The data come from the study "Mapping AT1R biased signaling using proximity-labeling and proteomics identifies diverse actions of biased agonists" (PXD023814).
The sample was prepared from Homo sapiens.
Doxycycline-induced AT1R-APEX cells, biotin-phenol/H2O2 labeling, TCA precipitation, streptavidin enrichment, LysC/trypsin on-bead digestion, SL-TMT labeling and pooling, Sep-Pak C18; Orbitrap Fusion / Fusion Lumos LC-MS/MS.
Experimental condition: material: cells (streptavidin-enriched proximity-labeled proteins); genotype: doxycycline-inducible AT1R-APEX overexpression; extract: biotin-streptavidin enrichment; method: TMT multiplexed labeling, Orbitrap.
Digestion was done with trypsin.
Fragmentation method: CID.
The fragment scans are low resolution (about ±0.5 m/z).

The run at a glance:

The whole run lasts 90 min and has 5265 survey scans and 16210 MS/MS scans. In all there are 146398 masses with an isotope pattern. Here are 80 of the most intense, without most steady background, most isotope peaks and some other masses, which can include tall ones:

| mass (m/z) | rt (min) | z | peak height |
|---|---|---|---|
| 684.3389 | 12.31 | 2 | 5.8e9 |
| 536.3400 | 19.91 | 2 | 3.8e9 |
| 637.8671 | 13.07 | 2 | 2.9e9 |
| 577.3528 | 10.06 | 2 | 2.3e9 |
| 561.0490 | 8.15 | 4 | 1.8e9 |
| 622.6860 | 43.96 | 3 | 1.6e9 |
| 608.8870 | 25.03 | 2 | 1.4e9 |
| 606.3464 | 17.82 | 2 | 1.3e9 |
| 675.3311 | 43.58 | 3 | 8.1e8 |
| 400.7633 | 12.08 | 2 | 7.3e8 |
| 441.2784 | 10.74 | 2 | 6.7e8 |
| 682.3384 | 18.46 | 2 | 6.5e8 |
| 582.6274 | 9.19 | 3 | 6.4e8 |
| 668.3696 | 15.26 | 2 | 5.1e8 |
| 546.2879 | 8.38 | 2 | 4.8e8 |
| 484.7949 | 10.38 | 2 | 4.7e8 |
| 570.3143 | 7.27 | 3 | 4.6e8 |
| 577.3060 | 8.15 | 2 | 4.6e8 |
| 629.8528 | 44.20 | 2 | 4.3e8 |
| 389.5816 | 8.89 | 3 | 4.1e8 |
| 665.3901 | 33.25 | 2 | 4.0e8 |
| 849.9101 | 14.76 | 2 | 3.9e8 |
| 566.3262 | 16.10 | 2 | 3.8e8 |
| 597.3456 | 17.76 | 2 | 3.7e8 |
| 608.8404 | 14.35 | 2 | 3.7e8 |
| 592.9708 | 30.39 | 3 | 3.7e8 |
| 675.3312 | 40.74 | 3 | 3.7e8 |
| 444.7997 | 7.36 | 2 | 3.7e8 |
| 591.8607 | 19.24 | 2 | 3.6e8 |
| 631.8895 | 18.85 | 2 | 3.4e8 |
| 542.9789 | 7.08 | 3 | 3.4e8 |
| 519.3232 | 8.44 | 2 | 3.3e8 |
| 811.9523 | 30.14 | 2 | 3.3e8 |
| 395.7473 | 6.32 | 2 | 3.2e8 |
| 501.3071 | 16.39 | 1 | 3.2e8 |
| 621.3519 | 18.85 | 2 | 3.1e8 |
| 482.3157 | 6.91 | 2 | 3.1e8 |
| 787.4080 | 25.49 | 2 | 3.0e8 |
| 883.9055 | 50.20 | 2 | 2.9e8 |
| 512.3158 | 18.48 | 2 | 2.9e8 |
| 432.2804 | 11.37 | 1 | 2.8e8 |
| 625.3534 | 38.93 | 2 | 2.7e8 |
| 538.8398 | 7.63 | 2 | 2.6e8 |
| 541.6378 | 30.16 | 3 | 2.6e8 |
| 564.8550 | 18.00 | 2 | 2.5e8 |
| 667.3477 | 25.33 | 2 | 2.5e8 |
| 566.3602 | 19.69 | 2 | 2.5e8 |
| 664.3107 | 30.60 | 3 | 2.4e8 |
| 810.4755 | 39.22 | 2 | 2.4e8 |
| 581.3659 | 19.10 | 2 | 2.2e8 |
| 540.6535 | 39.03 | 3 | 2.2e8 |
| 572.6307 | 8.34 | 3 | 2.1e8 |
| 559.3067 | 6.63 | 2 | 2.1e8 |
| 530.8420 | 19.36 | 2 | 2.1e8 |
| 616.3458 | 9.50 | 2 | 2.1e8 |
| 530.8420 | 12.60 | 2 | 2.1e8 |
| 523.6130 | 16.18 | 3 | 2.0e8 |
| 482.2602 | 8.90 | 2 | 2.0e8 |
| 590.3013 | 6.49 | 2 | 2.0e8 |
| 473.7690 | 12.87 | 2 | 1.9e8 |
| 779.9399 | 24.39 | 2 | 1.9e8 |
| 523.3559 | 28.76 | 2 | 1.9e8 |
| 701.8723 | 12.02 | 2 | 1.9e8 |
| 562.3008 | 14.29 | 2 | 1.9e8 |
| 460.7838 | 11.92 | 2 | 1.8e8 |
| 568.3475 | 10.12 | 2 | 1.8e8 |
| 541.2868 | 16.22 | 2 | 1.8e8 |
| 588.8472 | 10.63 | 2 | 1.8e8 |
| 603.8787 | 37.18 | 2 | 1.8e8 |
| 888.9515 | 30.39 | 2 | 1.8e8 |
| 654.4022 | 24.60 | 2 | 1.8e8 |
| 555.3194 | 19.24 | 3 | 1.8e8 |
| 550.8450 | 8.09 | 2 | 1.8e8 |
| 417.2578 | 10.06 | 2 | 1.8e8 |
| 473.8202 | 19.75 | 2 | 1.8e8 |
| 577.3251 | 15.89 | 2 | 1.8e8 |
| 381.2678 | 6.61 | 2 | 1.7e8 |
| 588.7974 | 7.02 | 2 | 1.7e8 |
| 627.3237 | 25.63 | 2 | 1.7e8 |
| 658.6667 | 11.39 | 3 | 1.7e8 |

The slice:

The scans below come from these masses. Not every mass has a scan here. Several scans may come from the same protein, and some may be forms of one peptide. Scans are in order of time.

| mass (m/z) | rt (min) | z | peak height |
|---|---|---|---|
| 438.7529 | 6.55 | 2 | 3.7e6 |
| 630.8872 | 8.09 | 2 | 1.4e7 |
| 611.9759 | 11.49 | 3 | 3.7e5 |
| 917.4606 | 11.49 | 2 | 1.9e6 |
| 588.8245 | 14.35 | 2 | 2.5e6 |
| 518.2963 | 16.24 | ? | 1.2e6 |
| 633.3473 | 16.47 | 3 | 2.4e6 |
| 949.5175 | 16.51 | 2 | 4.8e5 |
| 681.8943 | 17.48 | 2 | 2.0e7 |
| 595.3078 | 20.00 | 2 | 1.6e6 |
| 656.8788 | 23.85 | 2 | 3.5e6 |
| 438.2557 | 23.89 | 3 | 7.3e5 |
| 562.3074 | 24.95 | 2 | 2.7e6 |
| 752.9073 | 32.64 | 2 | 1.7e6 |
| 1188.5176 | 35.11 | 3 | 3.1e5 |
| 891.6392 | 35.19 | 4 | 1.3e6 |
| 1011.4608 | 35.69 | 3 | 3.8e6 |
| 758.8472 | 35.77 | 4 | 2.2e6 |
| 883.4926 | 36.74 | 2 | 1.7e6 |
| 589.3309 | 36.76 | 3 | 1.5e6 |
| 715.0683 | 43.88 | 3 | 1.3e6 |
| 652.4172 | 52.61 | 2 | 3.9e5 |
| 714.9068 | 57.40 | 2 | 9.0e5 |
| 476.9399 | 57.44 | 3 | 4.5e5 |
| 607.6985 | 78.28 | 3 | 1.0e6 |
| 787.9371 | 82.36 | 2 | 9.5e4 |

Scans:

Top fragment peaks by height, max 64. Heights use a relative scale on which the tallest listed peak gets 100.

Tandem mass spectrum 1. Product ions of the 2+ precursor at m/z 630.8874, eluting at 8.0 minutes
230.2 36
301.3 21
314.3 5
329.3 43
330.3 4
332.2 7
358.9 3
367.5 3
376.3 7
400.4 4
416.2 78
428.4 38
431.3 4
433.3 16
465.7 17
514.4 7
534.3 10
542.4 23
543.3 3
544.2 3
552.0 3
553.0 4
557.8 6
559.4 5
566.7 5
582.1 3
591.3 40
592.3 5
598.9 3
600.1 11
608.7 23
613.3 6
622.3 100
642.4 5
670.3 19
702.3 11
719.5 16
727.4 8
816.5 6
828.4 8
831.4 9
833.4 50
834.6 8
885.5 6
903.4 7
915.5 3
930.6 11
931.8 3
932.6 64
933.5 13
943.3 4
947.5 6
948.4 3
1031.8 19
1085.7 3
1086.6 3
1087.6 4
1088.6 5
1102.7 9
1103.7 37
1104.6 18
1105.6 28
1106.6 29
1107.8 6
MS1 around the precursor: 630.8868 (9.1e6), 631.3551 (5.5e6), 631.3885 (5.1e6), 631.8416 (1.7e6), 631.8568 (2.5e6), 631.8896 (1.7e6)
Labelled peaks: y1 376.3, y2 433.3, y3 534.3, y4 591.3, y5 719.5, y6 833.4, y7 932.6, b1 329.3, b2 428.4, b3 542.4, b4 670.3, b5 727.4, b6 828.4, b7 885.5, y6-NH3 816.5, y7-NH3 915.5, a1 301.3, a2 400.4, a3 514.4, precursor-H2O 2+ 622.3, b3 13C 543.3, y4 13C 592.3, y6 13C 834.6, y7 13C 933.5
Sequence: [TMT6plex]-VVNQGTGK[TMT6plex], confident
From: Zinc finger CCHC domain-containing protein 17 (ZCCHC17, Q9NP64)

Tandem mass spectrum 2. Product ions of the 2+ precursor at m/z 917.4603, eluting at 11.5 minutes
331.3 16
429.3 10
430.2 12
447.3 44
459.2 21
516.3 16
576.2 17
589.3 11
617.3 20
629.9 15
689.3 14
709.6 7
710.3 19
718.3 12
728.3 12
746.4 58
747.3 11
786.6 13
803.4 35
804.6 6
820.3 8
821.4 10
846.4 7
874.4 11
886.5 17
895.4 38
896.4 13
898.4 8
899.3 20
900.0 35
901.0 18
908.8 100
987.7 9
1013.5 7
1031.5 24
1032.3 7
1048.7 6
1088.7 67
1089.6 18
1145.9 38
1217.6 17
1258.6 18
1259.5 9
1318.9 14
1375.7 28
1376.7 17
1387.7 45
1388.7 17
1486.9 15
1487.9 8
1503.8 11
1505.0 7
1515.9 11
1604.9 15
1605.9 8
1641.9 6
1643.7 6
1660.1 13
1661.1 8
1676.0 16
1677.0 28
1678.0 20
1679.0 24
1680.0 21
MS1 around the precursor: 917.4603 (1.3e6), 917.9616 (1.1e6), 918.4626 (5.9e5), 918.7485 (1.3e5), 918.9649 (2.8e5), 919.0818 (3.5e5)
Labelled peaks: y4 447.3, y5 576.2, y6 689.3, y10 1088.7, y11 1217.6, y13 1375.7, y14 1503.8, b1 331.3, b2 459.2, b3 516.3, b4 617.3, b5 746.4, b10 1258.6, b11 1387.7, b12 1515.9, y4-H2O 429.3, y4-NH3 430.2, y8-H2O 898.4, b5-H2O 728.3, b14-H2O 1641.9, a4 589.3, y7 or b6 803.4, y9 or b8 1031.5, precursor-H2O 2+ 908.8, b5 13C 747.3, y10 13C 1089.6, b10 13C 1259.5, y13 13C 1376.7, b11 13C 1388.7, y14 13C 1505.0
Sequence: [TMT6plex]-TQGTEGDLNLEQGSR, confident
From: Paralemmin-3 (PALM3, A6NDB9)

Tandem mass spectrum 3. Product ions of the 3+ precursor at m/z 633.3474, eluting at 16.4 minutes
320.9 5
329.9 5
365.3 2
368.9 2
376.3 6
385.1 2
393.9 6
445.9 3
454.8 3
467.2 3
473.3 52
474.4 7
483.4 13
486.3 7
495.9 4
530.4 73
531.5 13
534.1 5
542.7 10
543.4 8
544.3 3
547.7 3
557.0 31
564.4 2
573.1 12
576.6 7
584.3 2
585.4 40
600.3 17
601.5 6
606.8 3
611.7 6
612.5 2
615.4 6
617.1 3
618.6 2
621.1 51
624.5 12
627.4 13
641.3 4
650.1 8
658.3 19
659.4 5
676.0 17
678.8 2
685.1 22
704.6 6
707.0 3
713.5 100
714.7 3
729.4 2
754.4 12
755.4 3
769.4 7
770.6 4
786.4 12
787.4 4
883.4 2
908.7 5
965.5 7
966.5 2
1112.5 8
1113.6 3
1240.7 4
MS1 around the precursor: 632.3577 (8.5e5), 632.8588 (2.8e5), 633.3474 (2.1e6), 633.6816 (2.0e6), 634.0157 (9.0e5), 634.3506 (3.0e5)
Labelled peaks: y1 376.3, y2 473.3, y3 530.4, y4 658.3, y5 729.4, y5 2+ 365.3, y6 786.4, y7 2+ 467.2, y8 2+ 495.9, y10 2+ 573.1, y12 2+ 650.1, y14 2+ 707.0, b3 486.3, b4 543.4, b5 600.3, b7 754.4, b9 2+ 454.8, b10 965.5, b10 2+ 483.4, b11 1112.5, b11 2+ 557.0, b12 2+ 585.4, b13 1240.7, b13 2+ 621.1, b14 2+ 685.1, b15 2+ 713.5, b14-H2O 2+ 676.0, precursor-H2O 3+ 627.4, y3 13C 531.5, b4 13C 544.3, y4 13C 659.4, b7 13C 755.4, y6 13C 787.4, b10 13C 966.5, b11 13C 1113.6
Sequence: [TMT6plex]-QGAGGPGPGGFGAQGPK[TMT6plex], confident
From: Heat shock 70 kDa protein 1A (HSPA1A, P0DMV8)

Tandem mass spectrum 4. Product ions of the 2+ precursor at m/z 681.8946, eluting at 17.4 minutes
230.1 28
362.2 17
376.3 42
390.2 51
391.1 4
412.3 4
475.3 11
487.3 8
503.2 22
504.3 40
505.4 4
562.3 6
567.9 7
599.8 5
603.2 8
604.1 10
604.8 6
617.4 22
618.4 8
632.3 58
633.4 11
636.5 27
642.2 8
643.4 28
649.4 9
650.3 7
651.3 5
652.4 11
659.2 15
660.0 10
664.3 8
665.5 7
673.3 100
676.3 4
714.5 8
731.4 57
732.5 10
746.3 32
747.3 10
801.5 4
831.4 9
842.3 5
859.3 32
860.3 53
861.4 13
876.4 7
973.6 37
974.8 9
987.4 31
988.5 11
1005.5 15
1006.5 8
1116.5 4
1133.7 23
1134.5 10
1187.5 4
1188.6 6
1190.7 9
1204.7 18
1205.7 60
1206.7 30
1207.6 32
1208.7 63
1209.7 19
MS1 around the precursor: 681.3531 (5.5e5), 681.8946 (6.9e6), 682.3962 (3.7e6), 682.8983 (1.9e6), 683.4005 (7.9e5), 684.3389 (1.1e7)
Labelled peaks: y1 376.3, y2 504.3, y3 617.4, y6 860.3, y7 973.6, b1 390.2, b2 503.2, b5 746.3, b6 859.3, b7 987.4, y4-H2O 714.5, a1 362.2, a2 475.3, a4 603.2, a6 831.4, y2-NH3 or y7 2+ 487.3, b1 13C 391.1, y2 13C 505.4, y3 13C 618.4, b5 13C 747.3, y6 13C 861.4, b7 13C 988.5
Sequence: [TMT6plex]-C[Carbamidomethyl]IAGDLQK[TMT6plex], confident
From: Pericentrin (PCNT, O95613)

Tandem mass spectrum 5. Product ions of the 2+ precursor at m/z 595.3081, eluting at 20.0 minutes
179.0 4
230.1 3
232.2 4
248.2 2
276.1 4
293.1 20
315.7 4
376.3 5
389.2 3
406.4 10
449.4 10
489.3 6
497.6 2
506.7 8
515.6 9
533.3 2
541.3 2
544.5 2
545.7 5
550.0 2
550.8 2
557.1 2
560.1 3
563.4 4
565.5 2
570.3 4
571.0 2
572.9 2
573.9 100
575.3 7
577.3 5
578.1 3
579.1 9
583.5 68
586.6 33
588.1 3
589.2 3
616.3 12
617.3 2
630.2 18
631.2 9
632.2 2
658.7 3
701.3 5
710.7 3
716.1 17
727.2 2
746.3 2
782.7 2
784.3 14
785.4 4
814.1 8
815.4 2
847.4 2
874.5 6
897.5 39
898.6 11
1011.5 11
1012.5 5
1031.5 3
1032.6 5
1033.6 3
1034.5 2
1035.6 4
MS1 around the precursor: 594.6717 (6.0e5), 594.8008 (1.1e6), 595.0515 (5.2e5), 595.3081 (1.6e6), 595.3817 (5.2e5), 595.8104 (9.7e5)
Labelled peaks: y1 179.0, y2 293.1, y3 406.4, y5 616.3, b5 784.3, b6 897.5, b7 1011.5, y2-NH3 276.1, y3-NH3 389.2, b3-NH3 557.1, precursor-H2O 2+ 586.6, y5 13C 617.3, b5 13C 785.4, b6 13C 898.6, b7 13C 1012.5
Sequence: [TMT6plex]-ENTPLLNC[Carbamidomethyl], probable
From: Ephrin-B2 (EFNB2, P52799)

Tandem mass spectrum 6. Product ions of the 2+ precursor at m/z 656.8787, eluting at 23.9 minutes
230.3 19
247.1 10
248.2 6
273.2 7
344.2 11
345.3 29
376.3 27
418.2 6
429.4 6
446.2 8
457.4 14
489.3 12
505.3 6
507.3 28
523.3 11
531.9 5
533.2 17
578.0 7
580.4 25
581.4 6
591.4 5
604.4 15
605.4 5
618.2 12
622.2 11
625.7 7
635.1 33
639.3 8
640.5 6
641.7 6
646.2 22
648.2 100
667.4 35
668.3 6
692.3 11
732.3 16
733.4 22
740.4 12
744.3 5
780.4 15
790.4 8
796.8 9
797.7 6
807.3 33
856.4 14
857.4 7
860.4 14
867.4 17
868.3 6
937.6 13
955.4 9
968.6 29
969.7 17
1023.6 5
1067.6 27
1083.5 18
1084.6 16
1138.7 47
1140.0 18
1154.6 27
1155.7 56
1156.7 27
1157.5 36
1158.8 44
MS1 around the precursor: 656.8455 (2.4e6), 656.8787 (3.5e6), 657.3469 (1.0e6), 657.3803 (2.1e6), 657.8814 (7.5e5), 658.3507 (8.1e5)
Labelled peaks: y1 376.3, y2 523.3, y3 580.4, y4 667.4, y5 780.4, y6 867.4, y7 968.6, b1 345.3, b2 446.2, b3 533.2, b4 646.2, b5 733.4, b6 790.4, b7 937.6, a2 418.2, precursor-H2O 2+ 648.2, y3 13C 581.4, y4 13C 668.3, y6 13C 868.3, y7 13C 969.7
Sequence: [TMT6plex]-DTSLSGFK[TMT6plex], confident
From: Solute carrier family 12 member 7 (SLC12A7, Q9Y666)

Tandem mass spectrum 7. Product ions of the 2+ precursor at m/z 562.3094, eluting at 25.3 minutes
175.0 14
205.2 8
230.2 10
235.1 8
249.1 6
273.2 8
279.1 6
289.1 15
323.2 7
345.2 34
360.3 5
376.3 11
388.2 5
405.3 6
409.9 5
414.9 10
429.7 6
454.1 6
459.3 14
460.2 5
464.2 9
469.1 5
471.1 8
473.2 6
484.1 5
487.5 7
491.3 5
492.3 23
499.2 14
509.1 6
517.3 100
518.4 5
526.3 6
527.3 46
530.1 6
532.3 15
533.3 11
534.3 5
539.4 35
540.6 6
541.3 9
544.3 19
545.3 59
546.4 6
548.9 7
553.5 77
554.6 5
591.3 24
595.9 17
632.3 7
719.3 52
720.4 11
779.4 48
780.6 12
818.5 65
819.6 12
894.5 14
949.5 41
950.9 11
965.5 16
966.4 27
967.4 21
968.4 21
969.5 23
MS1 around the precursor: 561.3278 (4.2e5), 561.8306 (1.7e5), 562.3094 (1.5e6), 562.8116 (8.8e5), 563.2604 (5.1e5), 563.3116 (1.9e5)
Labelled peaks: y1 175.0, y3 405.3, y5 632.3, y6 779.4, b1 345.2, b2 492.3, b3 591.3, b4 719.3, b5 818.5, b6 949.5, y2-NH3 289.1, y3-NH3 388.2, a2 464.2, precursor-H2O 2+ 553.5, b4 13C 720.4, y6 13C 780.6, b5 13C 819.6
Sequence: [TMT6plex]-DFVQVMR, confident
From: DNA-dependent protein kinase catalytic subunit (PRKDC, P78527)

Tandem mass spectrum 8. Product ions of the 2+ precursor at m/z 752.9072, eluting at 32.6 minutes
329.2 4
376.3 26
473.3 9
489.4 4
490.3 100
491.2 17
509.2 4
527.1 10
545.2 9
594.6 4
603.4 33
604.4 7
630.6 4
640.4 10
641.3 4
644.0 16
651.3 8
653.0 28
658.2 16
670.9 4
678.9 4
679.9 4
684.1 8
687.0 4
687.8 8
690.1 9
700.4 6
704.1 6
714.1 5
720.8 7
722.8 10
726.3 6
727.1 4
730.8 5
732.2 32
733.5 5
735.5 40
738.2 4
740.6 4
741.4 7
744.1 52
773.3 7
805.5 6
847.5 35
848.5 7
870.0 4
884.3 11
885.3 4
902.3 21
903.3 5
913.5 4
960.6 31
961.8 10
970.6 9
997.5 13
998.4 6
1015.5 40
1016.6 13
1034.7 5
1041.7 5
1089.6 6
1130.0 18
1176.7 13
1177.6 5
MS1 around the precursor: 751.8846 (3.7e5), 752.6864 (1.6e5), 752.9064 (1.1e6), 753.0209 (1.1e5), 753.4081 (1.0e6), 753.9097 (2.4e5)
Labelled peaks: y1 376.3, y2 490.3, y3 603.4, y4 732.2, y5 847.5, y6 960.6, y7 1089.6, y8 1176.7, y9 2+ 653.0, b3 329.2, b5 545.2, b6 658.2, b7 773.3, b8 902.3, b9 1015.5, y2-NH3 473.3, y9-H2O 2+ 644.0, b5-H2O 527.1, b6-H2O 640.4, b8-H2O 884.3, b9-H2O 997.5, precursor-H2O 2+ 744.1, y2 13C 491.2, y3 13C 604.4, y5 13C 848.5, b8 13C 903.3, y6 13C 961.8, b9 13C 1016.6, y8 13C 1177.6
Sequence: SLQSELDEINK[TMT6plex], confident
From: Occludin (OCLN, Q16625)

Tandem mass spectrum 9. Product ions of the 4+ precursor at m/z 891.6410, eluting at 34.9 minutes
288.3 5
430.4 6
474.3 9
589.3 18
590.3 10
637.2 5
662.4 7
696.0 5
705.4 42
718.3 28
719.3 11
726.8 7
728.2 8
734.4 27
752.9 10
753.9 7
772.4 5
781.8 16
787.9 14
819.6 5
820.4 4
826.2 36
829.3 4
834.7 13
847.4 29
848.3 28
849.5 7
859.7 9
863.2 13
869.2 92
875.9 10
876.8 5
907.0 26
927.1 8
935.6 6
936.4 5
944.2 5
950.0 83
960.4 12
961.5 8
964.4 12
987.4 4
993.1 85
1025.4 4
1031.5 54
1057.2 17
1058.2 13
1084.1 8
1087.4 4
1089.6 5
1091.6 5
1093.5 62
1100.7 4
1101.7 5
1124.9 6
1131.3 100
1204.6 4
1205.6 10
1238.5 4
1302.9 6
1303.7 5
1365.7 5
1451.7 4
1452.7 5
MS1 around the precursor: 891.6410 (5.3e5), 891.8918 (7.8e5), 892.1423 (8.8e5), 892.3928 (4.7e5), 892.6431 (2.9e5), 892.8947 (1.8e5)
Labelled peaks: y2 288.3, y3 474.3, y4 589.3, y5 718.3, y6 847.4, y7 960.4, y8 1089.6, y9 1204.6, y11 1451.7, b5 2+ 430.4, b10 2+ 752.9, b11 2+ 834.7, b13 2+ 935.6, b14 2+ 964.4, b16 2+ 1057.2, b16 3+ 705.4, b17 2+ 1100.7, y6-H2O 829.3, y5 13C 719.3, y7 13C 961.5
Sequence: [TMT6plex]-RTEQDHYETDYTTGGESC[Carbamidomethyl]DELEEDWIR, confident
From: Occludin (OCLN, Q16625)

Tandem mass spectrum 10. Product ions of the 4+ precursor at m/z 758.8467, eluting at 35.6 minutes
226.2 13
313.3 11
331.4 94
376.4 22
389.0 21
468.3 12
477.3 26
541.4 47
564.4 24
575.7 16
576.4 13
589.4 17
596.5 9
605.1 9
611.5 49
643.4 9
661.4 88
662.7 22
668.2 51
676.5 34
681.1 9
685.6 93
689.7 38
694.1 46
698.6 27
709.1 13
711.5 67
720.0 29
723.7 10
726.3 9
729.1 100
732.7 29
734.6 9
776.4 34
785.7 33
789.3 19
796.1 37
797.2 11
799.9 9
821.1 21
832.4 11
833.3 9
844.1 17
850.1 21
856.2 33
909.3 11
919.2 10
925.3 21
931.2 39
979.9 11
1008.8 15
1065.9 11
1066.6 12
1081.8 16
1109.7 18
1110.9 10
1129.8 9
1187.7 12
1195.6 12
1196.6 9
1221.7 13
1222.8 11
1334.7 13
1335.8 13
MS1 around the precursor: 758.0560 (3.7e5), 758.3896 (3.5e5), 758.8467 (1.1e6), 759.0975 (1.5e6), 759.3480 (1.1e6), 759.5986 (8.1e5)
Labelled peaks: y1 376.4, y2 477.3, y3 564.4, y4 661.4, y4 2+ 331.4, y5 776.4, y5 2+ 389.0, y10 2+ 685.6, y11 2+ 729.1, y13 2+ 821.1, y14 2+ 856.2, b4 468.3, b15 2+ 732.7, b17 2+ 832.4, y4-H2O 643.4, b8-NH3 or b16 2+ 789.3
Sequence: [Acetyl]-AEPQPPSGGLTDEAALSC[Carbamidomethyl]C[Carbamidomethyl]SDADPSTK[TMT6plex], confident
From: Lactoylglutathione lyase (GLO1, Q04760)

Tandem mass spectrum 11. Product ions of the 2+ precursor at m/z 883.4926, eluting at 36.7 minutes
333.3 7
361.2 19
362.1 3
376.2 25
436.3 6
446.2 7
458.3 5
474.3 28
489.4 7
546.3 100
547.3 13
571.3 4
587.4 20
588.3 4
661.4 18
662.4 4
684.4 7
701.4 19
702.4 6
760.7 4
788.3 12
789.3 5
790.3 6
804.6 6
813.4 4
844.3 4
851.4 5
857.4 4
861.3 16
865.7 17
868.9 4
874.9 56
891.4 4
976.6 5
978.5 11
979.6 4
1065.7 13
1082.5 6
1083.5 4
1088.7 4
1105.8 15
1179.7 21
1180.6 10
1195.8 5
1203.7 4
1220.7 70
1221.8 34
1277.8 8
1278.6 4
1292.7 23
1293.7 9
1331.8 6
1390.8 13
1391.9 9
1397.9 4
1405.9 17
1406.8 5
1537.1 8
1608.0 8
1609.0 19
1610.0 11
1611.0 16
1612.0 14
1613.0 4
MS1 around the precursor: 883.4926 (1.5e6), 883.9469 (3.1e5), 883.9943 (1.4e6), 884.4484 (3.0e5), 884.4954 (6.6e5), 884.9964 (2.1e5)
Labelled peaks: y1 376.2, y2 489.4, y3 546.3, y4 661.4, y5 790.3, y6 891.4, y7 978.5, y8 1065.7, y9 1179.7, y10 1292.7, y11 1405.9, b1 361.2, b2 474.3, b3 587.4, b4 701.4, b5 788.3, b7 976.6, b8 1105.8, b9 1220.7, b10 1277.8, b11 1390.8, b4-NH3 684.4, b6-H2O 857.4, b8-NH3 1088.7, b9-NH3 1203.7, a1 333.3, precursor-H2O 2+ 874.9, b1 13C 362.1, y3 13C 547.3, b3 13C 588.3, y4 13C 662.4, b4 13C 702.4, b5 13C 789.3, y7 13C 979.6, y9 13C 1180.6, b9 13C 1221.8, b10 13C 1278.6, y10 13C 1293.7, b11 13C 1391.9, y11 13C 1406.8
Sequence: [TMT6plex]-MILNSSTEDGIK[TMT6plex], confident
From: Type-1 angiotensin II receptor (AGTR1, P30556)

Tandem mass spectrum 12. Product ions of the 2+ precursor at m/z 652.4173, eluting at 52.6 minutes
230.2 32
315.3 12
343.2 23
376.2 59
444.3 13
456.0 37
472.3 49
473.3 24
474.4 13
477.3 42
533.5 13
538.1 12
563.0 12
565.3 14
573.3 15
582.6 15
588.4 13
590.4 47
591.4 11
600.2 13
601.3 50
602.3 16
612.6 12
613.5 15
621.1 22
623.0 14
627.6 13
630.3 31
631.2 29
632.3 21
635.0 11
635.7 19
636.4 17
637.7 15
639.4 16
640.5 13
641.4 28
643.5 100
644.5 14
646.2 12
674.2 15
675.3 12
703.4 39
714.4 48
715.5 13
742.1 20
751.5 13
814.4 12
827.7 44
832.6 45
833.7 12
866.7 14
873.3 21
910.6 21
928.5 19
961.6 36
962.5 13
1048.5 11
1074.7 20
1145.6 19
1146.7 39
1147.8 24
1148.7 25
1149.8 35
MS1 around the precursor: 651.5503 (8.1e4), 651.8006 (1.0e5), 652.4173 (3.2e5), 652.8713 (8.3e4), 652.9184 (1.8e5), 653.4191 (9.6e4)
Labelled peaks: y1 376.2, y2 477.3, y3 590.4, y4 703.4, y5 832.6, y6 961.6, b1 343.2, b2 472.3, b3 601.3, b4 714.4, b6 928.5, b6-H2O 910.6, a1 315.3, a2 444.3, a3 or y3-NH3 573.3, precursor-H2O 2+ 643.5, y3 13C 591.4, b3 13C 602.3, b4 13C 715.5, y5 13C 833.7, y6 13C 962.5
Sequence: [TMT6plex]-IEELITK[TMT6plex], unlikely; [TMT6plex]-LEELITK[TMT6plex], unlikely; [TMT6plex]-LEELLTK[TMT6plex], unlikely; [TMT6plex]-EIEILTK[TMT6plex], unlikely
From: BAG family molecular chaperone regulator 5 (BAG5, Q9UL15) (or a close relative)

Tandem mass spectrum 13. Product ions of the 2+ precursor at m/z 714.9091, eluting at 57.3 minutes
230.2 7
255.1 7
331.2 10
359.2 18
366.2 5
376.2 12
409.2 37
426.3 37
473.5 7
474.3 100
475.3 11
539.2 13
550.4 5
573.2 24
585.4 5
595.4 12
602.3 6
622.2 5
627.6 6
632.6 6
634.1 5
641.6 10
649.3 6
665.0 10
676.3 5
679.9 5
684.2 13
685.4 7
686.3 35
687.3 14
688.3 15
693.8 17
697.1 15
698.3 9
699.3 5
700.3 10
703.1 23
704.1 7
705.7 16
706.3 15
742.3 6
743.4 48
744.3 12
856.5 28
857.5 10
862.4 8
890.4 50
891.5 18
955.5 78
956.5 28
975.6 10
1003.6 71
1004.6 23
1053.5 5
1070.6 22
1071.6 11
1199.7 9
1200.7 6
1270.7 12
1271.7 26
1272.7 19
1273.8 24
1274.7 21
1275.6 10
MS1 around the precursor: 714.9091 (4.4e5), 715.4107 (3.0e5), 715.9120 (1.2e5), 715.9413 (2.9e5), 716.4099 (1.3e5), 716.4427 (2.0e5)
Labelled peaks: y4 426.3, y5 539.2, y7 743.4, y8 856.5, y9 955.5, y10 1070.6, b1 359.2, b2 474.3, b3 573.2, b6 890.4, b7 1003.6, y2-NH3 255.1, y4-NH3 409.2, y10-NH3 1053.5, a1 331.2, a6 862.4, y6 or b4 686.3, precursor-H2O 2+ 705.7, b2 13C 475.3, y7 13C 744.3, y8 13C 857.5, b6 13C 891.5, y9 13C 956.5, b7 13C 1004.6, y10 13C 1071.6
Sequence: [TMT6plex]-EDVLGFLPGPR, confident
From: Paralemmin-3 (PALM3, A6NDB9)

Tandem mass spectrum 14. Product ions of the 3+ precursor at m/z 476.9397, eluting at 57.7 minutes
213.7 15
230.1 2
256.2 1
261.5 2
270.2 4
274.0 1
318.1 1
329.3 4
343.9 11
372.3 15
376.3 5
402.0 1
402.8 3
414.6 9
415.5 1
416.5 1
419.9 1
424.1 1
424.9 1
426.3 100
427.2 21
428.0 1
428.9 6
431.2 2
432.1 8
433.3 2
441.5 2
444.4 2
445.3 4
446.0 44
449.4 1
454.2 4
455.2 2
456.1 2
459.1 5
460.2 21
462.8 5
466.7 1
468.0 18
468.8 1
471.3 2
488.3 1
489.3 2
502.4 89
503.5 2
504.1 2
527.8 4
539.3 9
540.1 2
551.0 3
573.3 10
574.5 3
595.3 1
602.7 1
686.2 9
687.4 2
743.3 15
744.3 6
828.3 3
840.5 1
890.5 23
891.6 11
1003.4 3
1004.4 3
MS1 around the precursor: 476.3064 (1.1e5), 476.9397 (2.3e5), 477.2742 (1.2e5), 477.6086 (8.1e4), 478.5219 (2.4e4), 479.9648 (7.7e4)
The same neutral mass as scan 13, in a different charge state and at about the same time. Shared peaks include that scan's b3, b6, b7, y4 and y5.
Labelled peaks: y3 329.3, y4 426.3, y4 2+ 213.7, y5 539.3, y5 2+ 270.2, y6 2+ 343.9, y8 2+ 428.9, b3 573.3, b6 890.5, b7 1003.4, b7 2+ 502.4, b8 2+ 551.0, y7 2+ or b5 2+ 372.3, b6 2+ or a2 446.0, y6 or b4 686.2, y7 or b5 743.3, y4 13C 427.2, y5 13C 540.1, b3 13C 574.5, b6 13C 891.6
Sequence: [TMT6plex]-EDVLGFLPGPR, confident
From: Paralemmin-3 (PALM3, A6NDB9)

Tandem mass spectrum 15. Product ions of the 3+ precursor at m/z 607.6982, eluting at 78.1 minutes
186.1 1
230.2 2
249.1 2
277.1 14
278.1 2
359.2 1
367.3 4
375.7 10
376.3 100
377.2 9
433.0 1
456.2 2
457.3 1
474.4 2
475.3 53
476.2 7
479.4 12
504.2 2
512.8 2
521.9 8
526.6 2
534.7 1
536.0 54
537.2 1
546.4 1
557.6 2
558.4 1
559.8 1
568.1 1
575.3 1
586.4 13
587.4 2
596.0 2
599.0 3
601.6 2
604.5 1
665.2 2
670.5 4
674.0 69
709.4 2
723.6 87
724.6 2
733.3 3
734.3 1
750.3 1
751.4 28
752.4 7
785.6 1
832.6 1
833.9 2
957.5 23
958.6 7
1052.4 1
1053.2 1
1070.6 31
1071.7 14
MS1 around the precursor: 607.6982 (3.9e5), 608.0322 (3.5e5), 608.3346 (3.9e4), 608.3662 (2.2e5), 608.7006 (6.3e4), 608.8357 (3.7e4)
Labelled peaks: y1 376.3, y2 475.3, y4 751.4, b4 670.5, b7 957.5, b7 2+ 479.4, b8 1070.6, b8 2+ 536.0, b10 2+ 674.0, b11 2+ 723.6, y3-H2O 586.4, precursor-H2O 3+ 601.6, y1 13C 377.2, y2 13C 476.2, y4 13C 752.4, b7 13C 958.6, b8 13C 1071.7
Sequence: [TMT6plex]-ILTIDDGIFEVK[TMT6plex], confident
From: Heat shock 70 kDa protein 1A (HSPA1A, P0DMV8) (or a close relative)

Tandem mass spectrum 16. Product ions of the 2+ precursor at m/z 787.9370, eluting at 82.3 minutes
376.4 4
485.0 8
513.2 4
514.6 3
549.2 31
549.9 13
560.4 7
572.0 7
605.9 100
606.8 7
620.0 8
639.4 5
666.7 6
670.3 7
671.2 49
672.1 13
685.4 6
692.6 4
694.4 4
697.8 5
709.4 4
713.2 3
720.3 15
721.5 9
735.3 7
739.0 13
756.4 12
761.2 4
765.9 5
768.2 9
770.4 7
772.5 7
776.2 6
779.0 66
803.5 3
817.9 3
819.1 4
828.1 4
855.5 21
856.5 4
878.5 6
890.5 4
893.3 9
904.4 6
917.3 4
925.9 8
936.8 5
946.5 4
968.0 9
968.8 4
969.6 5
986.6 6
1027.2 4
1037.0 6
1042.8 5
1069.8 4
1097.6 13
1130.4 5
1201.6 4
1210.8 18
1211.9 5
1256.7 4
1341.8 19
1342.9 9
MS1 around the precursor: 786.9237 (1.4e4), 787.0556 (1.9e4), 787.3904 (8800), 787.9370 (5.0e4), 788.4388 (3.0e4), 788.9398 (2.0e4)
Labelled peaks: y6 720.3, y8 890.5, b4 685.4, b5 756.4, b6 855.5, b8 1097.6, b9 1210.8, b10 1341.8, precursor-H2O 2+ 779.0, y6 13C 721.5, b6 13C 856.5, b9 13C 1211.9, b10 13C 1342.9
Sequence: [TMT6plex]-NLDLAVLELMQS, confident
From: DNA-dependent protein kinase catalytic subunit (PRKDC, P78527)

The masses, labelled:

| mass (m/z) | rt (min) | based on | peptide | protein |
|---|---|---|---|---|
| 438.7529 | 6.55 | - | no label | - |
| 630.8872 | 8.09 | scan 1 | [TMT6plex]-VVNQGTGK[TMT6plex] | ZCCHC17 |
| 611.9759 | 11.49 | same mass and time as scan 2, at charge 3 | [TMT6plex]-TQGTEGDLNLEQGSR | PALM3 |
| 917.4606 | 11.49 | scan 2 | [TMT6plex]-TQGTEGDLNLEQGSR | PALM3 |
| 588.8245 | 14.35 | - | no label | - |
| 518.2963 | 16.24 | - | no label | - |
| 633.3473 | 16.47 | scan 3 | [TMT6plex]-QGAGGPGPGGFGAQGPK[TMT6plex] | HSPA1A |
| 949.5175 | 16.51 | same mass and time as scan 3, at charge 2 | [TMT6plex]-QGAGGPGPGGFGAQGPK[TMT6plex] | HSPA1A |
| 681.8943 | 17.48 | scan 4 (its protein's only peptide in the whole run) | [TMT6plex]-C[Carbamidomethyl]IAGDLQK[TMT6plex] | PCNT (rests on one peptide) |
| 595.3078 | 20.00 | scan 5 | [TMT6plex]-ENTPLLNC[Carbamidomethyl] | EFNB2 |
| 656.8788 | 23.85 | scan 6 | [TMT6plex]-DTSLSGFK[TMT6plex] | SLC12A7 |
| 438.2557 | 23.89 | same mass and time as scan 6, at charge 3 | [TMT6plex]-DTSLSGFK[TMT6plex] | SLC12A7 |
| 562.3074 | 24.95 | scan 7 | [TMT6plex]-DFVQVMR | PRKDC |
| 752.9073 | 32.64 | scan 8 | SLQSELDEINK[TMT6plex] | OCLN |
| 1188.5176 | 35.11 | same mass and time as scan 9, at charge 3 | [TMT6plex]-RTEQDHYETDYTTGGESC[Carbamidomethyl]DELEEDWIR | OCLN |
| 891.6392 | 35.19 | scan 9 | [TMT6plex]-RTEQDHYETDYTTGGESC[Carbamidomethyl]DELEEDWIR | OCLN |
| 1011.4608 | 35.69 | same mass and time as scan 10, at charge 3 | [Acetyl]-AEPQPPSGGLTDEAALSC[Carbamidomethyl]C[Carbamidomethyl]SDADPSTK[TMT6plex] | GLO1 |
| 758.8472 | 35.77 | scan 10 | [Acetyl]-AEPQPPSGGLTDEAALSC[Carbamidomethyl]C[Carbamidomethyl]SDADPSTK[TMT6plex] | GLO1 |
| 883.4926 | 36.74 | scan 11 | [TMT6plex]-MILNSSTEDGIK[TMT6plex] | AGTR1 |
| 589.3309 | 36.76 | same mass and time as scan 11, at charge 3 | [TMT6plex]-MILNSSTEDGIK[TMT6plex] | AGTR1 |
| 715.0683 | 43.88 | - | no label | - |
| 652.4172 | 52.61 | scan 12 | [TMT6plex]-IEELITK[TMT6plex] (I or L uncertain) | BAG5 (or a close relative) |
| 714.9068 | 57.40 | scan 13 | [TMT6plex]-EDVLGFLPGPR | PALM3 |
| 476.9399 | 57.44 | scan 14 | [TMT6plex]-EDVLGFLPGPR | PALM3 |
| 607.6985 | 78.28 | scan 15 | [TMT6plex]-ILTIDDGIFEVK[TMT6plex] | HSPA1A (or a close relative) |
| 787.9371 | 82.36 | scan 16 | [TMT6plex]-NLDLAVLELMQS | PRKDC |

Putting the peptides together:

- Scans 2, 13 and 14: 2 peptides of Paralemmin-3 (PALM3, A6NDB9). These scans cover residues 161-171 and 531-545 of its 673 residues.
- Scans 3 and 15: 2 peptides of Heat shock 70 kDa protein 1A (HSPA1A, P0DMV8). These scans cover residues 209-220 and 612-628 of its 641 residues. 1 of the peptides could also come from a close relative.
- Scans 7 and 16: 2 peptides of DNA-dependent protein kinase catalytic subunit (PRKDC, P78527). These scans cover residues 1574-1585 and 2419-2425 of its 4128 residues.
- Scans 8 and 9: 2 peptides of Occludin (OCLN, Q16625). These scans cover residues 392-418 and 445-455 of its 522 residues.